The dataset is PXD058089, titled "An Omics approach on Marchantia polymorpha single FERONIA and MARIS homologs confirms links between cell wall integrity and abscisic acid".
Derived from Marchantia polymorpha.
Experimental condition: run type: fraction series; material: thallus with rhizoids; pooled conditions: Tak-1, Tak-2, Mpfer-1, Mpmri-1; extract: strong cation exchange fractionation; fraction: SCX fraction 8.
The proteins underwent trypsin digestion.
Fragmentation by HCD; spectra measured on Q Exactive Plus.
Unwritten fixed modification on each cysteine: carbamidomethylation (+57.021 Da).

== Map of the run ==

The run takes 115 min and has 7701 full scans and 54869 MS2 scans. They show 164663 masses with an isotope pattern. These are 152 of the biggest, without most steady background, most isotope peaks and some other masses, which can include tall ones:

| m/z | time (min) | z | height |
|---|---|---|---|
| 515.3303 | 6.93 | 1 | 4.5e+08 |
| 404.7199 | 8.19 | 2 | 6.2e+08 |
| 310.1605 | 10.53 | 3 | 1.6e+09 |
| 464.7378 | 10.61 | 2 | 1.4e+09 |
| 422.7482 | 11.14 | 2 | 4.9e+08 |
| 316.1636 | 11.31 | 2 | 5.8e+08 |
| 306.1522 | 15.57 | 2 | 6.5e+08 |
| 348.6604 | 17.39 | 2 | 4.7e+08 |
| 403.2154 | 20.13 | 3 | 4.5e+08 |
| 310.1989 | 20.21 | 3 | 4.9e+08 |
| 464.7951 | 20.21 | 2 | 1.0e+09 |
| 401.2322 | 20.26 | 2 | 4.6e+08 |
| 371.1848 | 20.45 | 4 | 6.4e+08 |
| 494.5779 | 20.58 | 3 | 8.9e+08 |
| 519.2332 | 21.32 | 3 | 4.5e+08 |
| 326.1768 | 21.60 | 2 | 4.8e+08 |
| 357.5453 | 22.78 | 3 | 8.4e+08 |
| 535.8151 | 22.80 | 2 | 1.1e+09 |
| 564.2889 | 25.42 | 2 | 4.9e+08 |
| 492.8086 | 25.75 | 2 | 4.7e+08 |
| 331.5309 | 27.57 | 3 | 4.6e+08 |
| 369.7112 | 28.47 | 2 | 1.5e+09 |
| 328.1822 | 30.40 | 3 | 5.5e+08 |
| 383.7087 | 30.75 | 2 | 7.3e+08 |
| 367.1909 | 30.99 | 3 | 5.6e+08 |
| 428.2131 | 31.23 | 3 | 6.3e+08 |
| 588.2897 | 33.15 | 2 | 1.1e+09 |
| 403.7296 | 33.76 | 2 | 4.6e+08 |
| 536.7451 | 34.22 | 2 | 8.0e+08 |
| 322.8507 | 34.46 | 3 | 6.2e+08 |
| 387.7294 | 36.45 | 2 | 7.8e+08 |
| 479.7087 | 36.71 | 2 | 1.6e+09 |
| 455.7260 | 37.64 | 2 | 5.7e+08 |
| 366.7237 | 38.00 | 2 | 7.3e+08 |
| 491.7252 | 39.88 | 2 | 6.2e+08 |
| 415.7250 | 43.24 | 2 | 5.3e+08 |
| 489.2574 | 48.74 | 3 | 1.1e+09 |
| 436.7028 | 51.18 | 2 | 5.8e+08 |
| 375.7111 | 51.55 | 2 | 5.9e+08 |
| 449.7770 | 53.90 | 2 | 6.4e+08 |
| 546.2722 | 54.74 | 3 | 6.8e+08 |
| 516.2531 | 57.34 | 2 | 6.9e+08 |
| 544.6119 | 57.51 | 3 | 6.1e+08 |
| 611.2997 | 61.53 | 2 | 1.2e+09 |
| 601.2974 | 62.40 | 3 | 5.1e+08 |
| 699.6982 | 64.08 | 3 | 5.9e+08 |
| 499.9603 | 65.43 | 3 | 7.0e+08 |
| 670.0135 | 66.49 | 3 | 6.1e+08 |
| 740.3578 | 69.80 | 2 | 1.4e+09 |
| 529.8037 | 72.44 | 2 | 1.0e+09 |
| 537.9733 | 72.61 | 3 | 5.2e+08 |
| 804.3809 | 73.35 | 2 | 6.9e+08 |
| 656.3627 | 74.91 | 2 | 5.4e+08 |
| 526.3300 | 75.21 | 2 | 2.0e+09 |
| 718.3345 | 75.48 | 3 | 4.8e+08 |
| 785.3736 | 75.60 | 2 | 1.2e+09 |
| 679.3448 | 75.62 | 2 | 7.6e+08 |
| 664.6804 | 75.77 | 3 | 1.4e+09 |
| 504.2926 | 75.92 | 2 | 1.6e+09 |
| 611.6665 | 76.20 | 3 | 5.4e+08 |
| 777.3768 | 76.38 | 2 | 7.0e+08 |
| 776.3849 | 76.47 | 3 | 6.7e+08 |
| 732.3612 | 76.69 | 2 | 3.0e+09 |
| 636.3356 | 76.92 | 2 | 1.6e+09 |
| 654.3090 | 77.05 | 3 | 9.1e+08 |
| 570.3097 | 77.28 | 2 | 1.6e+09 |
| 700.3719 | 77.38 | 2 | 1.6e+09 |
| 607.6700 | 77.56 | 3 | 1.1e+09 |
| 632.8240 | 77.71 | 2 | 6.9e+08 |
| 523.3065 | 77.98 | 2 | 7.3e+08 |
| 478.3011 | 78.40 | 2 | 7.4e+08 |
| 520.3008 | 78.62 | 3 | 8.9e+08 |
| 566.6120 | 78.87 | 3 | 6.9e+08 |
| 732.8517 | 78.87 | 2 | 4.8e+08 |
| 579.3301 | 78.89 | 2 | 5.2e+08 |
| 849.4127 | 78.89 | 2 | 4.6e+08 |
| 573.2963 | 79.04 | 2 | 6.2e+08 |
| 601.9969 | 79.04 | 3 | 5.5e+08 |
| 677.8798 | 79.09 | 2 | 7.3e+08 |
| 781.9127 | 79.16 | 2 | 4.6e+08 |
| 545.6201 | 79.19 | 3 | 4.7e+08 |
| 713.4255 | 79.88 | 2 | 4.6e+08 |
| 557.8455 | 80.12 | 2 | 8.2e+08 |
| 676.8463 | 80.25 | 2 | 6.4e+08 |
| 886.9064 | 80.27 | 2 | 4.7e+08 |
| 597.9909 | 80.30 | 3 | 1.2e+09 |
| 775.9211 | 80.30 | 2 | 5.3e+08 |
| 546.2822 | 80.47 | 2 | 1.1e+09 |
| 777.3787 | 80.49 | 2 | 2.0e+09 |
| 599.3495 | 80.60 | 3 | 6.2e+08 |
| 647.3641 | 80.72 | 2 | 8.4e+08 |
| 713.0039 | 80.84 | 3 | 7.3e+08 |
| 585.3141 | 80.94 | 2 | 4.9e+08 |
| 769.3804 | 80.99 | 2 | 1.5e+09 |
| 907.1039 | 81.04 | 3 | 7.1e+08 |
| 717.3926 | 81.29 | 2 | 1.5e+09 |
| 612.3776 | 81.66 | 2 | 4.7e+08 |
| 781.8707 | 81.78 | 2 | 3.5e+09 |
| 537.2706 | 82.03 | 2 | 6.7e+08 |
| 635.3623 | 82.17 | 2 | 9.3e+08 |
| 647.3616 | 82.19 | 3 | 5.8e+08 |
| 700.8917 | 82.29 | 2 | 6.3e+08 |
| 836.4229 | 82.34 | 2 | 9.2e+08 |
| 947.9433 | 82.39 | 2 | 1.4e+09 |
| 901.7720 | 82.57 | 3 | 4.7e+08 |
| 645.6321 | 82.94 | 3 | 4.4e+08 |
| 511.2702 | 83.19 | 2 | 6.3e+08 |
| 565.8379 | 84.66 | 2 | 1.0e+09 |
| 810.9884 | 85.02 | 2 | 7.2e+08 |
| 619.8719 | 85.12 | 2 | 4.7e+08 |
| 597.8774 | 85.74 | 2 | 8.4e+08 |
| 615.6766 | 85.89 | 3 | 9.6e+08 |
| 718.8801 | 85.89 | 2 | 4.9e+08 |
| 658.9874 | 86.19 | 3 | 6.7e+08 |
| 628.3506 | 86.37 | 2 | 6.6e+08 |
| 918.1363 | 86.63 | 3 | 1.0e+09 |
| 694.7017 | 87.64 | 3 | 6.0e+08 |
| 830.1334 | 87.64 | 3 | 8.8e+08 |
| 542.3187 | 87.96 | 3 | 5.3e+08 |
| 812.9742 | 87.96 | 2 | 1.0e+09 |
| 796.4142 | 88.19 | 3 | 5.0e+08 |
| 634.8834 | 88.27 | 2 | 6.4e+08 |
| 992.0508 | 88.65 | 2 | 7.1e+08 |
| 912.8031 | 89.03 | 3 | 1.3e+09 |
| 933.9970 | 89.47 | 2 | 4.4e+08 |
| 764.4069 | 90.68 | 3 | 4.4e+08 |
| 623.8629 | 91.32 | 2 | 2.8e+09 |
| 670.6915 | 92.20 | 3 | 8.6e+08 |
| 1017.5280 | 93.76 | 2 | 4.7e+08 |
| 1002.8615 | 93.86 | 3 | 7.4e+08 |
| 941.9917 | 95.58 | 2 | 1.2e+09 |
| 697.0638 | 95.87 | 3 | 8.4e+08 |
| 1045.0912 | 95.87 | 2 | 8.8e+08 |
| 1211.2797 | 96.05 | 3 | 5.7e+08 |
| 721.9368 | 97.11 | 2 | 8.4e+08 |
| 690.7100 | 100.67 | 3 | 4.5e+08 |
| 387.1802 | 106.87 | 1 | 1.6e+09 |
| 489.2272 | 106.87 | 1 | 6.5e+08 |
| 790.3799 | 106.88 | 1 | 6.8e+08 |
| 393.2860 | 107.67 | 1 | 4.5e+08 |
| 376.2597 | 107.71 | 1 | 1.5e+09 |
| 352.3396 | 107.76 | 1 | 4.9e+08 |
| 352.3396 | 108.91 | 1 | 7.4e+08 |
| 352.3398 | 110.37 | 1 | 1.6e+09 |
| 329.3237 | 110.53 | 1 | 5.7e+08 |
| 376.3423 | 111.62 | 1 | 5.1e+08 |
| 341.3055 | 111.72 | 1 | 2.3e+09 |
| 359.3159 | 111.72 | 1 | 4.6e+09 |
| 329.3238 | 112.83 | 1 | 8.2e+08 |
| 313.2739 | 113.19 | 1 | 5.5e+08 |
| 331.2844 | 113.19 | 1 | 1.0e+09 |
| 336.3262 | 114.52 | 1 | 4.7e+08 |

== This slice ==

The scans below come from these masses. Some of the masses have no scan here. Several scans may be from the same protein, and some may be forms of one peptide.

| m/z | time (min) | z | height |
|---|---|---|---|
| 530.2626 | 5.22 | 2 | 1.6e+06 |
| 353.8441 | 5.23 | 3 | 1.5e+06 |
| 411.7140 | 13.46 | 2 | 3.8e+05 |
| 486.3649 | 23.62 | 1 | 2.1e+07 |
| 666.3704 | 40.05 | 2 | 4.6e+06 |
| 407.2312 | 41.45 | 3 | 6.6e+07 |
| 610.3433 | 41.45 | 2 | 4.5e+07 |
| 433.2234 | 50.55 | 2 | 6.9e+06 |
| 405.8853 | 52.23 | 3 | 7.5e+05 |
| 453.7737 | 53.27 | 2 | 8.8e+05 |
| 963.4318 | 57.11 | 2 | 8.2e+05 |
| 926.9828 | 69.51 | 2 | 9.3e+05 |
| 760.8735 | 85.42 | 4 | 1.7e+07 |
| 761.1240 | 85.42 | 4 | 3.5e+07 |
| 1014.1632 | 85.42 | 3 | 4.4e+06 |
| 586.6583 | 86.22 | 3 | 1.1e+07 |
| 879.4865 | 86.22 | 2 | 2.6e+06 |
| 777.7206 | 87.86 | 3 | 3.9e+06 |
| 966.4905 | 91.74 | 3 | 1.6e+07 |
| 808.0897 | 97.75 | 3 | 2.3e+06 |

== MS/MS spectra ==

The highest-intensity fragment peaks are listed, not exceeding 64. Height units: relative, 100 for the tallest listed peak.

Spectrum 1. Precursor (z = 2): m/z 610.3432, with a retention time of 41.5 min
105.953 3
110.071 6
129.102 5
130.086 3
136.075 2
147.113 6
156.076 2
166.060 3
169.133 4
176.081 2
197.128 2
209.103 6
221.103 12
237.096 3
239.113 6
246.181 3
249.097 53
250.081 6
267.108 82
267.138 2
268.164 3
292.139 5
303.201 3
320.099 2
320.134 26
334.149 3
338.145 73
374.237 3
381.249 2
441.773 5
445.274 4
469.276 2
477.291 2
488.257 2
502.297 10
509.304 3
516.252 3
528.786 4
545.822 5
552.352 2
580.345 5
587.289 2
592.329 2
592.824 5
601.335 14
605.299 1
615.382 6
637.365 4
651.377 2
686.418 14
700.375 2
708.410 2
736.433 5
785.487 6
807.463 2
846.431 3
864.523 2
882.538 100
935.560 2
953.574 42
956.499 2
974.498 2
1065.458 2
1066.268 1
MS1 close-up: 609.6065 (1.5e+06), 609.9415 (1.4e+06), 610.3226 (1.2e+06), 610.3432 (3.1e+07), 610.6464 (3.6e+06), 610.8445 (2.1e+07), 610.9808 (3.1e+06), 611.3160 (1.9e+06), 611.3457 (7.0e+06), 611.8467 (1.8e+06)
Interpreted peaks:
147.113 y1
246.181 y2
303.201 y3
374.237 y4
445.274 y5
502.297 y6
615.382 y7
686.418 y8
785.487 y9
882.538 y10
441.773 y10^2
953.574 y11
477.291 y11^2
545.822 y12^2
267.108 b2
338.145 b3
605.299 b6
974.498 b11
129.102 y1-H2O
130.086 y1-NH3
249.097 b2-H2O
320.134 b3-H2O
516.252 b5-H2O
587.289 b6-H2O
700.375 b7-H2O
956.499 b11-H2O
239.113 a2
601.335 precursor-H2O^2
169.133 internal PV-CO
197.128 internal PV
209.103 internal HA
268.164 internal APV
381.249 internal PVAL
509.304 internal PVALGA
110.071 H immonium
Possible identities: {"EHAPVALGAAGVK": "firm, 99%"}

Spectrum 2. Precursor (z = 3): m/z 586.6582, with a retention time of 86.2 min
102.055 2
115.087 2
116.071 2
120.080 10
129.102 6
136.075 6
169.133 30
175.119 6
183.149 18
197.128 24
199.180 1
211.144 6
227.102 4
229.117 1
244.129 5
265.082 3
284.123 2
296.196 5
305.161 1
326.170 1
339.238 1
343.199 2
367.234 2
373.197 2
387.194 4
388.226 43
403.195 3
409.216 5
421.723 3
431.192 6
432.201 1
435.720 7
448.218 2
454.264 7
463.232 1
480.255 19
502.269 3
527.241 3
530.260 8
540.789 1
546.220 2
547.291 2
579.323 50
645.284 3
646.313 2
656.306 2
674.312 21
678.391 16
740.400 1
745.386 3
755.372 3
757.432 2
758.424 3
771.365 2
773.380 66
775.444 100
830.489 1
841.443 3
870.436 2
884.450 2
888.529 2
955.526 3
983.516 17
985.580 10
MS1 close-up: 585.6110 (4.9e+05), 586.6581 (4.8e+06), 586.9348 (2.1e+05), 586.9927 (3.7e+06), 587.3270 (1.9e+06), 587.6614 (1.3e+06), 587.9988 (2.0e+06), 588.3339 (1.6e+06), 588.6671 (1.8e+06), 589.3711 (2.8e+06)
Interpreted peaks:
175.119 y1
409.216 y3
480.255 y4
579.323 y5
678.391 y6
775.444 y7
388.226 y7^2
888.529 y8
985.580 y9
244.129 b2
527.241 b5
674.312 b6
773.380 b7
387.194 b7^2
870.436 b8
435.720 b8^2
983.516 b9
540.789 b10^2
305.161 y2-NH3
463.232 y4-NH3
757.432 y7-H2O
758.424 y7-NH3
227.102 b2-NH3
656.306 b6-H2O
755.372 b7-H2O
646.313 a6
745.386 a7
955.526 a9
169.133 internal VP-CO
183.149 internal PI-CO
197.128 internal VP
211.144 internal PI
284.123 internal PEG
296.196 internal PVV
367.234 internal PVVA
431.192 internal PEGF
454.264 internal PVVAS
530.260 internal PEGFV
102.055 E immonium
120.080 F immonium
Possible identities: {"KDPEGFVPIPVVASFR": "firm, 99%"}

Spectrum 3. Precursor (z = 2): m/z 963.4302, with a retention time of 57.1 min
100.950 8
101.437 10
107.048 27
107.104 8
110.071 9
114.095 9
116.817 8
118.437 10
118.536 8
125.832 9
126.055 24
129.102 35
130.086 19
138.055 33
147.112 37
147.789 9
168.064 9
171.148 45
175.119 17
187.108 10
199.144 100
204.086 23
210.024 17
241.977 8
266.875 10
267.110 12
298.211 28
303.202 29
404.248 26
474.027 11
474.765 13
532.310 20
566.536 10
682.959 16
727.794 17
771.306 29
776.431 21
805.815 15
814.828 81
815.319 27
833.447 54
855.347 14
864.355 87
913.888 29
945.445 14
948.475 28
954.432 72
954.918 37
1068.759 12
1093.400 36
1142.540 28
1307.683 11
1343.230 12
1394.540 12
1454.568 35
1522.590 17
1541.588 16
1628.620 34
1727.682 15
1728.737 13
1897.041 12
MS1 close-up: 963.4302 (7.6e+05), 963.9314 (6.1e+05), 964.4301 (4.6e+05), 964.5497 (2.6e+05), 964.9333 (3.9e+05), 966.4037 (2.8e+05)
Interpreted peaks: no assignments
Possible identities: not identified

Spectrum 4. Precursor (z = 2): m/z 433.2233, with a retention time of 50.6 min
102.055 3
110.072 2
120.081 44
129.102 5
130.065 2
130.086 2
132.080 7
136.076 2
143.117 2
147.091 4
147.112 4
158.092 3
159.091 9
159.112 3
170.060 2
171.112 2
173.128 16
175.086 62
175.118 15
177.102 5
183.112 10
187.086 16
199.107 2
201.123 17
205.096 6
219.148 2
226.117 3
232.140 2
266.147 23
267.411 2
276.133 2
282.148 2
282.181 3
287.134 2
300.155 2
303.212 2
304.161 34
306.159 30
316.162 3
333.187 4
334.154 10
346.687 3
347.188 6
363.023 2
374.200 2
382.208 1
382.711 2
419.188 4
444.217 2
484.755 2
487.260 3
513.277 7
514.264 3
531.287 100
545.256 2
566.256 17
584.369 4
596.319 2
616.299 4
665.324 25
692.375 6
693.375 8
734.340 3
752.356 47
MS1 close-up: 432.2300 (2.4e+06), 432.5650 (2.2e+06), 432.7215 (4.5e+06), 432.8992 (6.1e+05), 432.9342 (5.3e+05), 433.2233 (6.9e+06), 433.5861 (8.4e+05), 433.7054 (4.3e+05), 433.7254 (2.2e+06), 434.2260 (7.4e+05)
Interpreted peaks:
175.118 y1
304.161 y2
419.188 y3
566.256 y4
665.324 y5
752.356 y6
201.123 b2
158.092 y1-NH3
287.134 y2-NH3
734.340 y6-H2O
183.112 b2-H2O
282.181 b3-H2O
173.128 a2
102.055 E immonium
120.081 F immonium
Possible identities: {"ISVFDER": "firm, 99%"}

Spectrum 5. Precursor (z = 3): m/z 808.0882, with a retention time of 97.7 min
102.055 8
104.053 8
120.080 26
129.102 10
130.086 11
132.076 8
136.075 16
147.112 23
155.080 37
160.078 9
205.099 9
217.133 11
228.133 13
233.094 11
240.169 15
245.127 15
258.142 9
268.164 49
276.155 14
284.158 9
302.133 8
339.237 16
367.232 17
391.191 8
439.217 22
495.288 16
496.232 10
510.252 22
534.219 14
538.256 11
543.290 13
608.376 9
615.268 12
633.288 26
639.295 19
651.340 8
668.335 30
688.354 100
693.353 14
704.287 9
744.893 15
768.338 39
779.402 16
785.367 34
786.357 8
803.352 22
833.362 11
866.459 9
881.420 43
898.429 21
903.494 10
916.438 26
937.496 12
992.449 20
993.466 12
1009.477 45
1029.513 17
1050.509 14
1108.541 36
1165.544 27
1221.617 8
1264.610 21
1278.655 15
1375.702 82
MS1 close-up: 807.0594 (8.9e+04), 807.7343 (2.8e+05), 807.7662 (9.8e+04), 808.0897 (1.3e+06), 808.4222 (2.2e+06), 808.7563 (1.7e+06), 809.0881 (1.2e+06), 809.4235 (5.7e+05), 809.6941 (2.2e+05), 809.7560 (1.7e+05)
Interpreted peaks:
147.112 y1
276.155 y2
439.217 y3
510.252 y4
639.295 y5
768.338 y6
881.420 y7
1009.477 y8
1108.541 y9
1221.617 y10
1278.655 y11
1375.702 y12
688.354 y12^2
744.893 y13^2
233.094 b2
534.219 b5
633.288 b6
129.102 y1-H2O
130.086 y1-NH3
258.142 y2-H2O
992.449 y8-NH3
496.232 y8-H2O^2
803.352 b8-H2O
916.438 b9-H2O
1029.513 b10-H2O
205.099 a2
155.080 internal PG
228.133 internal VQ
268.164 internal LPG
302.133 internal TEA
367.232 internal PGLV
495.288 internal PGLVQ
608.376 internal PGLVQL
102.055 E immonium
104.053 M immonium
136.075 Y immonium
Possible identities: {"MTTEAVSTILPGLVQLEEAYEK": "firm, 99%"}

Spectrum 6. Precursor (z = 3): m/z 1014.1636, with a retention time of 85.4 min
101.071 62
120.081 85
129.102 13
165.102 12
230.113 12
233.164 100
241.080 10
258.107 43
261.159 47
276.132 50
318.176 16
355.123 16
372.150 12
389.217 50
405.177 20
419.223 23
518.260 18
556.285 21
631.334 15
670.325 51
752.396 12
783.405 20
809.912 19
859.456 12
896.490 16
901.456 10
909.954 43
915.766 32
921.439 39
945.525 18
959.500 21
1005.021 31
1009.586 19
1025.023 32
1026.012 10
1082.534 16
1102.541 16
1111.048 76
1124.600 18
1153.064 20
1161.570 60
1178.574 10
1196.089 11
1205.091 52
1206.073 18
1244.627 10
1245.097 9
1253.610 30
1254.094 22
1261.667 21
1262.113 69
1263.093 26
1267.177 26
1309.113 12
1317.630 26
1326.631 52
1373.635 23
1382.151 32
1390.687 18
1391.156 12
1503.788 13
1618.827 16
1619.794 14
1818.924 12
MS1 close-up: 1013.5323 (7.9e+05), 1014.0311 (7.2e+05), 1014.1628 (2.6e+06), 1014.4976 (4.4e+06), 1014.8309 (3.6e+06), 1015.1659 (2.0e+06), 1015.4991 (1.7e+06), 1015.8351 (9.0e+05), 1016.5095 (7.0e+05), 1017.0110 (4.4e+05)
Interpreted peaks:
318.176 y3
419.223 y4
556.285 y5
670.325 y6
783.405 y7
896.490 y8
1009.586 y9
1124.600 y10
1261.667 y11
631.334 y11^2
1390.687 y12
1503.788 y13
752.396 y13^2
1618.827 y14
809.912 y14^2
1818.924 y16
959.500 y17^2
1025.023 y18^2
1082.534 y19^2
1111.048 y20^2
1161.570 y21^2
1205.091 y22^2
1262.113 y23^2
1326.631 y24^2
261.159 b2
389.217 b3
518.260 b4
129.102 y1-H2O
1244.627 y11-NH3
901.456 y16-NH3^2
1102.541 y20-NH3^2
1153.064 y21-NH3^2
1196.089 y22-H2O^2
1317.630 y24-H2O^2
1382.151 y25-NH3^2
233.164 a2
230.113 internal QE-CO
258.107 internal QE
276.132 internal FQ
372.150 internal QEN
405.177 internal FQE
101.071 Q immonium
120.081 F immonium
Possible identities: {"IFQENSTGDMVTVDLEHDLLINHTNGK": "firm, 99%"}

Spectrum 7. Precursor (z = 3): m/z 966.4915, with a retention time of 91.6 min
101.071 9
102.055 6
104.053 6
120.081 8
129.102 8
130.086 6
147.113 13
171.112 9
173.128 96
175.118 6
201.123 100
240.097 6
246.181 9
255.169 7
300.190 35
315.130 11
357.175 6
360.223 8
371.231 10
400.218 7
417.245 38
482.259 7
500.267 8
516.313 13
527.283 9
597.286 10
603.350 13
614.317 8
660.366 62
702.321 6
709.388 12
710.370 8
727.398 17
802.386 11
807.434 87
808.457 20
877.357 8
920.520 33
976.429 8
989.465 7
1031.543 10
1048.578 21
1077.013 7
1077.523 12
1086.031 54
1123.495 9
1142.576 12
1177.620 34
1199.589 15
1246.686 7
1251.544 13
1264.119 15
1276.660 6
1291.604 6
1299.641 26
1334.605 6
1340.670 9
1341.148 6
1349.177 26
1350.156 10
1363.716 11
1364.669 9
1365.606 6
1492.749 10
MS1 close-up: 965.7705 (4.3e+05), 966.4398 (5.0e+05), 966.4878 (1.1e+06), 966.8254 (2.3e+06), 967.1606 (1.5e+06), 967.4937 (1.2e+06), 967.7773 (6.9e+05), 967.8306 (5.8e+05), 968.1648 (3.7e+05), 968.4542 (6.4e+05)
Interpreted peaks:
147.113 y1
246.181 y2
360.223 y3
417.245 y4
516.313 y5
603.350 y6
660.366 y7
807.434 y8
920.520 y9
1048.578 y10
1177.620 y11
1363.716 y13
1492.749 y14
1086.031 y20^2
1142.576 y21^2
1199.589 y22^2
1264.119 y23^2
1299.641 y24^2
1349.177 y25^2
201.123 b2
300.190 b3
371.231 b4
500.267 b5
614.317 b6
727.398 b7
989.465 b18^2
129.102 y1-H2O
130.086 y1-NH3
400.218 y4-NH3
1031.543 y10-NH3
1077.523 y20-NH3^2
1340.670 y25-NH3^2
482.259 b5-H2O
597.286 b6-NH3
709.388 b7-H2O
710.370 b7-NH3
802.386 b15-H2O^2
173.128 a2
171.112 internal VA
315.130 internal AEN
357.175 internal ENL
101.071 Q immonium
102.055 E immonium
120.081 F immonium
Possible identities: {"TVVAENLPEDHSIESVEQLFGSVGNVK": "firm, 99%"}

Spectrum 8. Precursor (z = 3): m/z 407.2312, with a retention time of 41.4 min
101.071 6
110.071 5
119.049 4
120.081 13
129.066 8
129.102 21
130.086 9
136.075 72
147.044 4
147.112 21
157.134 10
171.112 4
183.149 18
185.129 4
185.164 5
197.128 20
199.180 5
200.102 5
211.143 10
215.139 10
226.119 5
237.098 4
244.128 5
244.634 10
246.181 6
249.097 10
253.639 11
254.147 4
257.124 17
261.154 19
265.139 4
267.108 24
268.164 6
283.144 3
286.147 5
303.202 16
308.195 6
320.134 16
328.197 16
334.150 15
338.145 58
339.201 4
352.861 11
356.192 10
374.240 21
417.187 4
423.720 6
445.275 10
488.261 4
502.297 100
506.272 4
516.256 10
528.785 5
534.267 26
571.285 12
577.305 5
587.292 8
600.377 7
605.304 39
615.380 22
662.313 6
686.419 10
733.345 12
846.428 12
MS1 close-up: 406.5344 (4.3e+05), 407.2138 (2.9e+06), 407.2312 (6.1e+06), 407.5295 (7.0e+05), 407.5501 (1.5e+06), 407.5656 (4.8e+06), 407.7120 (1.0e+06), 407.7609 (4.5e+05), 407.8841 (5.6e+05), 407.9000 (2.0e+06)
Same neutral mass as scan 1, at another charge and at about the same time. The peaks in common include scan 1's y1, y2, y3, y4, y5, y6, y7 and y8.
Interpreted peaks:
147.112 y1
246.181 y2
303.202 y3
374.240 y4
445.275 y5
502.297 y6
615.380 y7
308.195 y7^2
686.419 y8
267.108 b2
338.145 b3
534.267 b5
605.304 b6
129.102 y1-H2O
130.086 y1-NH3
249.097 b2-H2O
320.134 b3-H2O
417.187 b4-H2O
516.256 b5-H2O
587.292 b6-H2O
506.272 a5
577.305 a6
101.071 internal GA-CO
129.066 internal GA
157.134 internal AL-CO
171.112 internal VA
185.129 internal AL
197.128 internal PV
200.102 internal GAA
257.124 internal GAAG
268.164 internal APV
339.201 internal APVA
110.071 H immonium
Possible identities: {"EHAPVALGAAGVK": "firm, 99%"}

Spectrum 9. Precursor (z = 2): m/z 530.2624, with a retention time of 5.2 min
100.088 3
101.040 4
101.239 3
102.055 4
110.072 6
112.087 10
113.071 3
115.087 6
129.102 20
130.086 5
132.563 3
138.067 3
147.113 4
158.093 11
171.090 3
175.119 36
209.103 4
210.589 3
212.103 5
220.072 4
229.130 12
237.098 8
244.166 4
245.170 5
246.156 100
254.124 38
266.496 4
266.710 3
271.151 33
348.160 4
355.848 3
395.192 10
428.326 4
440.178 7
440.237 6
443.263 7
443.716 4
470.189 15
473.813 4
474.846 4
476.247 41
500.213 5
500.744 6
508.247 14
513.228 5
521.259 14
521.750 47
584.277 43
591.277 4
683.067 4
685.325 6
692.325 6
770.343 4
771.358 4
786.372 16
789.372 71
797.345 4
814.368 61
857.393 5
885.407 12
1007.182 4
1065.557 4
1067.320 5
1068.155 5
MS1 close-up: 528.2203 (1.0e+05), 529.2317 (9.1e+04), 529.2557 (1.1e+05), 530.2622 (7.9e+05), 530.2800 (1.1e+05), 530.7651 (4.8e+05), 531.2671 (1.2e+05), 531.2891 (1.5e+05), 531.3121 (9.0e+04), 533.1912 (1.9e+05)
Interpreted peaks:
175.119 y1
246.156 y2
476.247 y4
591.277 y5
692.325 y6
789.372 y7
395.192 y7^2
271.151 b2
584.277 b5
685.325 b6
814.368 b7
885.407 b8
158.093 y1-NH3
229.130 y2-NH3
771.358 y7-H2O
254.124 b2-NH3
797.345 b7-NH3
786.372 a7
521.259 precursor-H2O^2
521.750 precursor-NH3^2
102.055 E immonium
112.087 R-NH3 immonium
Possible identities: {"NRPTDTEAR": "firm, 99%"}

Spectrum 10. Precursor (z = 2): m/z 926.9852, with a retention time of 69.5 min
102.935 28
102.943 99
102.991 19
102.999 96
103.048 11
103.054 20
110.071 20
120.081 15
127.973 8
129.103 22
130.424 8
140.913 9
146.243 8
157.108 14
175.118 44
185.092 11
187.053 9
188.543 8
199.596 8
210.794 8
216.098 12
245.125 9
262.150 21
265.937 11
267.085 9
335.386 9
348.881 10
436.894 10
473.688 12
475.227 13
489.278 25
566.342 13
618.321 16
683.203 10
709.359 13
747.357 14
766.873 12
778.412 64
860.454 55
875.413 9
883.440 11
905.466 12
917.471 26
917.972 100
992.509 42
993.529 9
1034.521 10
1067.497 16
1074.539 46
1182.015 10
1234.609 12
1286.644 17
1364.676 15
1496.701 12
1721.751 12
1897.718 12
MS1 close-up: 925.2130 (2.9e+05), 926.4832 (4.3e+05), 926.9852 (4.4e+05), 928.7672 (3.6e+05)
Interpreted peaks:
175.118 y1
262.150 y2
489.278 y4
618.321 y5
747.357 y6
860.454 y7
1074.539 y9
1286.644 y11
566.342 b5
778.412 b7
992.509 b9
157.108 y1-H2O
245.125 y2-NH3
917.471 precursor-H2O^2
917.972 precursor-NH3^2
216.098 internal QS
Possible identities: {"RAQPLPDVDLEEVQSR at M+1": "firm, 99%"}

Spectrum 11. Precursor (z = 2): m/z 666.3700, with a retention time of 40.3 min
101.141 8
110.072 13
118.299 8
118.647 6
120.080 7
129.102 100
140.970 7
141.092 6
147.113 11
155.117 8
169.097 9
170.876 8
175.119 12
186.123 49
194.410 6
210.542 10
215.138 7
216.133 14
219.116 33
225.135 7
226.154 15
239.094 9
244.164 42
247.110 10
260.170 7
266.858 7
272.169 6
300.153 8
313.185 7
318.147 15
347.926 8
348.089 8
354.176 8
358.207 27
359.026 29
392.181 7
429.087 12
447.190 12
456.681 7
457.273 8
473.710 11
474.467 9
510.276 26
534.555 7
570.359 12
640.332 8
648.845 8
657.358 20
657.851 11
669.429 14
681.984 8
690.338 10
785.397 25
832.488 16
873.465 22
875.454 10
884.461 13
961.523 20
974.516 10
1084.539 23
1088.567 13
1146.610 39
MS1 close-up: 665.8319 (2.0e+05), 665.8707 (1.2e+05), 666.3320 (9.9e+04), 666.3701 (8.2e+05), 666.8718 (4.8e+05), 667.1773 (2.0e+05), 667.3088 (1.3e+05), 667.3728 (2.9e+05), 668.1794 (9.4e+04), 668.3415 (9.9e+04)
Interpreted peaks:
147.113 y1
244.164 y2
358.207 y3
457.273 y4
570.359 y5
669.429 y6
832.488 y7
961.523 y8
1146.610 y10
186.123 b2
875.454 b8
974.516 b9
1088.567 b10
129.102 y1-H2O
226.154 y2-H2O
169.097 b2-NH3
225.135 b3-H2O
354.176 b4-NH3
657.358 precursor-H2O^2
657.851 precursor-NH3^2
392.181 internal EYV
Possible identities: {"GKGQEYVLVNPK": "firm, 99%"}

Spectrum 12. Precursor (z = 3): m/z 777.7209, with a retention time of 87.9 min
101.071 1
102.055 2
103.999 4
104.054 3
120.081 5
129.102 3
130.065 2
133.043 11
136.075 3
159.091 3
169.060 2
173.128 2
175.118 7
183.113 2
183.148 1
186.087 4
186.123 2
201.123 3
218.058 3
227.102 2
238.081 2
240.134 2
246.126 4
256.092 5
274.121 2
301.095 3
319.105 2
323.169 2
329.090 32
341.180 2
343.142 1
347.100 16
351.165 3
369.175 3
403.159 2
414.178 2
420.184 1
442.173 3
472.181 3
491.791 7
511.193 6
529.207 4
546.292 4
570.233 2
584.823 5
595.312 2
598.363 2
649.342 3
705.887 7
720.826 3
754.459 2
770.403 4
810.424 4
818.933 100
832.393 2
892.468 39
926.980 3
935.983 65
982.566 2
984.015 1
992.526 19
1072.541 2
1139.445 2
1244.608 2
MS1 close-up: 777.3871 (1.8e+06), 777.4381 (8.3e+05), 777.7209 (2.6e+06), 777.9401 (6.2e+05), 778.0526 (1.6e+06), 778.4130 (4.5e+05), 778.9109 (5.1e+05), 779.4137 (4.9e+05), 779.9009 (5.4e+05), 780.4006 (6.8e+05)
Interpreted peaks:
175.118 y1
598.363 y5
754.459 y6
982.566 y8
491.791 y8^2
584.823 y10^2
649.342 y11^2
705.887 y12^2
770.403 y13^2
818.933 y14^2
892.468 y15^2
935.983 y16^2
992.526 y17^2
1072.541 y18^2
347.100 b3
810.424 y14-NH3^2
926.980 y16-H2O^2
984.015 y17-NH3^2
169.060 b2-H2O
329.090 b3-H2O
442.173 b4-H2O
529.207 b5-H2O
102.055 a1
319.105 a3
173.128 internal LS-CO
183.113 internal LS-H2O
201.123 internal LS
218.058 internal GC
227.102 internal PE
246.126 internal CL-CO
274.121 internal CL
120.081 F immonium
133.043 C(cam) immonium
Possible identities: {"EGCLSFPELEADVERPLNVR at M+1": "firm, 99%"}

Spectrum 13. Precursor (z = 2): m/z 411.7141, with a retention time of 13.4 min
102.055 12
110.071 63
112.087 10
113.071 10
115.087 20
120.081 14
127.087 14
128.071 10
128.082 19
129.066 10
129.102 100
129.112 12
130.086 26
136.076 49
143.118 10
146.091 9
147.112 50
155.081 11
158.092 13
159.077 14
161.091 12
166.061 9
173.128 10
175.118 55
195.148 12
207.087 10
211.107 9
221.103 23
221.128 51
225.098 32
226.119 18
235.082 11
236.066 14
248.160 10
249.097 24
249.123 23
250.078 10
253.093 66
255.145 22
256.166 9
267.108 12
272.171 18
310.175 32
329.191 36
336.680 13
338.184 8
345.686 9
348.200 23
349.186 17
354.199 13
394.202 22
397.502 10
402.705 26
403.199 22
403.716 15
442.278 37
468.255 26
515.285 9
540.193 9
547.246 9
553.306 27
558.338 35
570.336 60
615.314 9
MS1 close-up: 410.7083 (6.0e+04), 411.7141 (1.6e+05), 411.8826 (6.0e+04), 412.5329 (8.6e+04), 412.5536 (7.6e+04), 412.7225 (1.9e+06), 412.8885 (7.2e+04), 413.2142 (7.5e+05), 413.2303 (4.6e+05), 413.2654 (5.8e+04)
Interpreted peaks:
175.118 y1
272.171 y2
442.278 y4
570.336 y5
354.199 y6^2
253.093 b2
158.092 y1-NH3
255.145 y2-NH3
553.306 y5-NH3
345.686 y6-NH3^2
235.082 b2-H2O
225.098 a2
402.705 precursor-H2O^2
403.199 precursor-NH3^2
110.071 H immonium
112.087 R-NH3 immonium
129.112 R immonium
Possible identities: {"DHQGLPR": "good, 90%"}

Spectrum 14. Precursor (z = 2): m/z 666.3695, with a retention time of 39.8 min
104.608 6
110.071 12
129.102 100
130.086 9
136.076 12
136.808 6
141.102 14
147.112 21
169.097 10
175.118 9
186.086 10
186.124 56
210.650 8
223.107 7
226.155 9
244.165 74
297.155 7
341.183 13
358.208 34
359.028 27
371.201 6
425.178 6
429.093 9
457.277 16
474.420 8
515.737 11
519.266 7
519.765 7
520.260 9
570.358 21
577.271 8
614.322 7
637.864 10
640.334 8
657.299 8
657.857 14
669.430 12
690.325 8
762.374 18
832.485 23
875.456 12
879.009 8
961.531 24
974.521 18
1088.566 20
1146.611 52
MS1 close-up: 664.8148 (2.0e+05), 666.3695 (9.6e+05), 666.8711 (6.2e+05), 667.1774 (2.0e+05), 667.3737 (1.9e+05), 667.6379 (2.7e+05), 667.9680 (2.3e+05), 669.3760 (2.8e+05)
The same precursor as scan 11. Recurring here: that scan's y2, y3, y4, y5, y6, y7, y8 and y10.
Interpreted peaks:
147.112 y1
244.165 y2
358.208 y3
457.277 y4
570.358 y5
669.430 y6
832.485 y7
961.531 y8
1146.611 y10
637.864 y11^2
186.124 b2
371.201 b4
762.374 b7
875.456 b8
974.521 b9
1088.566 b10
129.102 y1-H2O
130.086 y1-NH3
226.155 y2-H2O
341.183 y3-NH3
169.097 b2-NH3
657.857 precursor-NH3^2
186.086 internal GQ
136.076 Y immonium
Possible identities: {"GKGQEYVLVNPK": "firm, 99%"}

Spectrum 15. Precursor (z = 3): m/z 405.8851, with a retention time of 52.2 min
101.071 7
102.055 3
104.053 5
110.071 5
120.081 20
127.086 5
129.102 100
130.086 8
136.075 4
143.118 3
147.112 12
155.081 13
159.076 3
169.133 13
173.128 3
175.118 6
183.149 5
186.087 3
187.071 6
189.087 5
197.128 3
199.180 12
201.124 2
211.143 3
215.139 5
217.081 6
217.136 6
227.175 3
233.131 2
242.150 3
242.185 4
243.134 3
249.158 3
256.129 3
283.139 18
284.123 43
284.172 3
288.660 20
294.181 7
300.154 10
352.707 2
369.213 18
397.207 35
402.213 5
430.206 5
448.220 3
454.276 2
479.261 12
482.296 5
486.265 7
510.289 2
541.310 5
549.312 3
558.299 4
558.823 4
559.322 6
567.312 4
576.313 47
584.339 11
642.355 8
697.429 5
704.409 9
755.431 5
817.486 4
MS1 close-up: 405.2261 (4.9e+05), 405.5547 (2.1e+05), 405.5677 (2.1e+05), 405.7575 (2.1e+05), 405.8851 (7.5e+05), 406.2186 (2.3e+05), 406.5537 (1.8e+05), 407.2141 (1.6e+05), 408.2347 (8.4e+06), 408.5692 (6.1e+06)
Interpreted peaks:
147.112 y1
284.172 y2
454.276 y4
541.310 y5
642.355 y6
755.431 y7
486.265 y9^2
129.102 y1-H2O
130.086 y1-NH3
369.213 y7-H2O^2
217.136 a2
102.055 E immonium
104.053 M immonium
110.071 H immonium
Possible identities: {"LMSEITSGLHK": "good, 90%"}

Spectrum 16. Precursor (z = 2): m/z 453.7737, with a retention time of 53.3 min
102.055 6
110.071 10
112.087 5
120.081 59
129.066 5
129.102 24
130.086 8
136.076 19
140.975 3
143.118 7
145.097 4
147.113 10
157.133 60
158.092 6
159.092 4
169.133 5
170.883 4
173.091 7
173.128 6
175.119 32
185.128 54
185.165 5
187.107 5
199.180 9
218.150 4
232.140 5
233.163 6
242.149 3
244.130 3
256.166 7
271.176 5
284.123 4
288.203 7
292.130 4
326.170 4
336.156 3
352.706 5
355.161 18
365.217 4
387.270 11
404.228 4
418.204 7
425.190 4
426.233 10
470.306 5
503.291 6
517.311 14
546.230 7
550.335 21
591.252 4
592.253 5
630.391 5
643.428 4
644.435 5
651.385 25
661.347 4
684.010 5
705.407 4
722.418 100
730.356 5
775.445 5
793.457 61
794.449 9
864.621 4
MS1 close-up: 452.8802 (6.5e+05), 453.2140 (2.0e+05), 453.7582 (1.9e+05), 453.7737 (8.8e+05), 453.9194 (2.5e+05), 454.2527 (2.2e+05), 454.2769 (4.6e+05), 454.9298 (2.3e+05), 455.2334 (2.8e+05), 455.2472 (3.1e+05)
Interpreted peaks:
175.119 y1
288.203 y2
387.270 y3
550.335 y4
651.385 y5
722.418 y6
793.457 y7
185.128 b2
256.166 b3
158.092 y1-NH3
271.176 y2-NH3
352.706 y6-H2O^2
775.445 y7-H2O
157.133 a2
145.097 internal AT-CO
173.091 internal AT
244.130 internal AAT
336.156 internal ATY
112.087 R-NH3 immonium
136.076 Y immonium
Possible identities: {"IAATYVLR": "firm, 99%"}

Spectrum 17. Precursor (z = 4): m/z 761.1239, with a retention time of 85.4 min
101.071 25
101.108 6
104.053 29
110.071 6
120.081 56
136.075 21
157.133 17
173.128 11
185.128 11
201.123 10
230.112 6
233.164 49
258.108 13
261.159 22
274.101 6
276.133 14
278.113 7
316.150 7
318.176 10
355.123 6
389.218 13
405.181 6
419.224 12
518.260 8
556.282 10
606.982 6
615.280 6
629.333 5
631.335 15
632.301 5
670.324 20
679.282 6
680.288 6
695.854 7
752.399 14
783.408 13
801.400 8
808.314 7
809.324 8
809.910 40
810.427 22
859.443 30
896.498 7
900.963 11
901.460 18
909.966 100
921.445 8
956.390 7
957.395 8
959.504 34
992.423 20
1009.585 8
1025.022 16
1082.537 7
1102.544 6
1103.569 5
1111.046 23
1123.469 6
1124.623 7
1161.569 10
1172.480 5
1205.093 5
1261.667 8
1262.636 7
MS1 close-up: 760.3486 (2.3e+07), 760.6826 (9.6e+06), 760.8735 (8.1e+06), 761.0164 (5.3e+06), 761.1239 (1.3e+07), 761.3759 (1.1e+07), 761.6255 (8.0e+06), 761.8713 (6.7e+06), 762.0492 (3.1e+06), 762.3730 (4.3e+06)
Interpreted peaks:
318.176 y3
419.224 y4
556.282 y5
670.324 y6
783.408 y7
896.498 y8
1009.585 y9
1261.667 y11
631.335 y11^2
695.854 y12^2
752.399 y13^2
809.910 y14^2
859.443 y15^2
909.966 y16^2
606.982 y16^3
959.504 y17^2
1025.022 y18^2
1082.537 y19^2
1111.046 y20^2
1161.569 y21^2
1205.093 y22^2
261.159 b2
389.218 b3
518.260 b4
632.301 b5
992.423 b9
1123.469 b10
801.400 y14-NH3^2
900.963 y16-H2O^2
901.460 y16-NH3^2
615.280 b5-NH3
233.164 a2
173.128 internal VT-CO
201.123 internal VT
230.112 internal QE-CO
258.108 internal QE
274.101 internal TGD
276.133 internal FQ
316.150 internal TVD
101.071 Q immonium
101.108 K immonium
104.053 M immonium
110.071 H immonium
120.081 F immonium
Possible identities: {"IFQENSTGDMVTVDLEHDLLINHTNGK at M+1": "firm, 99%"}

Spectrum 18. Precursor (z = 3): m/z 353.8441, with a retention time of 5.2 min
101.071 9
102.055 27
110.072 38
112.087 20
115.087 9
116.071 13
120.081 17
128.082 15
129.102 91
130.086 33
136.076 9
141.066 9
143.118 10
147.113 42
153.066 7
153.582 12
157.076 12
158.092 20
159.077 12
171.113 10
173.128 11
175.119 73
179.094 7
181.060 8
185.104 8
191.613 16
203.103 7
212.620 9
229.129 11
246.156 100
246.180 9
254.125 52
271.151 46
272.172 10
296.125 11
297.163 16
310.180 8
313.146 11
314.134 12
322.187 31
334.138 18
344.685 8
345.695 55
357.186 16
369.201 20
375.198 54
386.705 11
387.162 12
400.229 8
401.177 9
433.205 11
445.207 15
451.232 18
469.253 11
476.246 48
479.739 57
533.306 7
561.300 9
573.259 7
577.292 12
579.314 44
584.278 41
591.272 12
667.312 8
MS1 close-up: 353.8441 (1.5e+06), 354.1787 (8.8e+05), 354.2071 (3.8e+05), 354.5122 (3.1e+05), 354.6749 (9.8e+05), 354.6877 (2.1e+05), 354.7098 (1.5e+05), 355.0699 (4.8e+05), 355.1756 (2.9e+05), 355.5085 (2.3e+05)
The same neutral mass as scan 9, at another charge and at about the same time. Shared peaks include that scan's b2, b5, y1, y2, y4 and y5.
Interpreted peaks:
175.119 y1
246.156 y2
375.198 y3
476.246 y4
591.272 y5
271.151 b2
469.253 b4
584.278 b5
158.092 y1-NH3
229.129 y2-NH3
357.186 y3-H2O
573.259 y5-H2O
254.125 b2-NH3
667.312 b6-H2O
296.125 internal PTD-H2O
314.134 internal PTD
102.055 E immonium
112.087 R-NH3 immonium
Possible identities: {"NRPTDTEAR": "firm, 99%"}

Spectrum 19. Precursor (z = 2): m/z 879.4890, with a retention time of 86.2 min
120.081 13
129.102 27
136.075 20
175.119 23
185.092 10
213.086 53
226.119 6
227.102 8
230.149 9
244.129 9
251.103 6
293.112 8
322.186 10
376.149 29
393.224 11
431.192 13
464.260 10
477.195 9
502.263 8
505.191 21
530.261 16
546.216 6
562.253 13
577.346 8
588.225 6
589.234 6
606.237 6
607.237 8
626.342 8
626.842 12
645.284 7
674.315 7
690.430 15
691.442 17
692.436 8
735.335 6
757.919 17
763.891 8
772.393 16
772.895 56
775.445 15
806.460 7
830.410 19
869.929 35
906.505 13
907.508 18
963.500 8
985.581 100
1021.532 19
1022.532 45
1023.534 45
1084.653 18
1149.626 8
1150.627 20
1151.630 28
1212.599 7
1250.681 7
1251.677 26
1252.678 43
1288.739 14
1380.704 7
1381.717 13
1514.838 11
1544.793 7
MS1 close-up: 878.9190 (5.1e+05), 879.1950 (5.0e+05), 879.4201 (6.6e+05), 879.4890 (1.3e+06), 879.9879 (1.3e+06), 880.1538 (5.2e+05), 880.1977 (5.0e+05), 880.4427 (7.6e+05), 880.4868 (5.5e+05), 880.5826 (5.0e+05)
The same neutral mass as scan 2, at another charge and at about the same time. Recurring here: that scan's b2, b6, y1, y7 and y9.
Interpreted peaks:
175.119 y1
322.186 y2
775.445 y7
985.581 y9
1084.653 y10
1288.739 y12
1514.838 y14
757.919 y14^2
244.129 b2
674.315 b6
226.119 b2-H2O
227.102 b2-NH3
431.192 internal PEGF
530.261 internal PEGFV
120.081 F immonium
Possible identities: {"KDPEGFVPIPVVASFR": "good, 90%"}

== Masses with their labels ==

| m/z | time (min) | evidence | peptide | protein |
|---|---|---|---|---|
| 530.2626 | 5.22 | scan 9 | NRPTDTEAR | Uncharacterized protein (A0A176VBZ3) |
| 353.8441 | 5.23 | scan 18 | NRPTDTEAR | Uncharacterized protein (A0A176VBZ3) |
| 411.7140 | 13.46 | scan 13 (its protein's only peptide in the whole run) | DHQGLPR | Uncharacterized protein (A0A176VJV6) (rests on one peptide) |
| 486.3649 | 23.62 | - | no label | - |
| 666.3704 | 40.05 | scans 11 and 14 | GKGQEYVLVNPK | Peptide deformylase (A0A176WNP6) |
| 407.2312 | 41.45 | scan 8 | EHAPVALGAAGVK | 3-isopropylmalate dehydratase (A0A176WCB1) |
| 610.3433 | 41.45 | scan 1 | EHAPVALGAAGVK | 3-isopropylmalate dehydratase (A0A176WCB1) |
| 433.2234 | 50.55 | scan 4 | ISVFDER | Peptide deformylase (A0A176WNP6) |
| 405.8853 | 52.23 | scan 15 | LMSEITSGLHK | Uncharacterized protein (A0A176VBZ3) |
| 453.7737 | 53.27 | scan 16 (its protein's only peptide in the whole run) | IAATYVLR | Fucosyltransferase (A0A176W3P0) (rests on one peptide) |
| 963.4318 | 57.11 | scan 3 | no label | - |
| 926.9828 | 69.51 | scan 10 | RAQPLPDVDLEEVQSR at M+1 | HTH La-type RNA-binding domain-containing protein (A0AAF6BCT5) |
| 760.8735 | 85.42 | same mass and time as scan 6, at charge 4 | IFQENSTGDMVTVDLEHDLLINHTNGK | 3-isopropylmalate dehydratase (A0A176WCB1) |
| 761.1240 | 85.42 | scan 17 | IFQENSTGDMVTVDLEHDLLINHTNGK at M+1 | 3-isopropylmalate dehydratase (A0A176WCB1) |
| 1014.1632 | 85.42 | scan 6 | IFQENSTGDMVTVDLEHDLLINHTNGK | 3-isopropylmalate dehydratase (A0A176WCB1) |
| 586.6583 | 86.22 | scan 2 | KDPEGFVPIPVVASFR | HTH La-type RNA-binding domain-containing protein (A0AAF6BCT5) |
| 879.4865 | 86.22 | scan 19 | KDPEGFVPIPVVASFR | HTH La-type RNA-binding domain-containing protein (A0AAF6BCT5) |
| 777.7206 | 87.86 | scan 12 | EGCLSFPELEADVERPLNVR at M+1 | Peptide deformylase (A0A176WNP6) |
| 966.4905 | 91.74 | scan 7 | TVVAENLPEDHSIESVEQLFGSVGNVK | HTH La-type RNA-binding domain-containing protein (A0AAF6BCT5) |
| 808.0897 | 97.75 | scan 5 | MTTEAVSTILPGLVQLEEAYEK | Peptide deformylase (A0A176WNP6) |

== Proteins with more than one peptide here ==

- Scans 1, 6, 8 and 17: 2 peptides of 3-isopropylmalate dehydratase (AXG93_773s1140, A0A176WCB1). These scans cover residues 165-177 and 207-233 of its 265 residues.
- Scans 2, 7, 10 and 19: 3 peptides of HTH La-type RNA-binding domain-containing protein (Mp_4g22960, A0AAF6BCT5). These scans cover residues 228-243 and 276-318 of its 531 residues.
- Scans 4, 5, 11, 12 and 14: 4 peptides of Peptide deformylase (AXG93_1921s1130, A0A176WNP6). These scans cover residues 225-231, 272-283, 296-315 and 354-375 of its 388 residues.
- Scans 9, 15 and 18: 2 peptides of Uncharacterized protein (AXG93_1783s1030, A0A176VBZ3). These scans cover residues 224-234 and 758-766 of its 857 residues.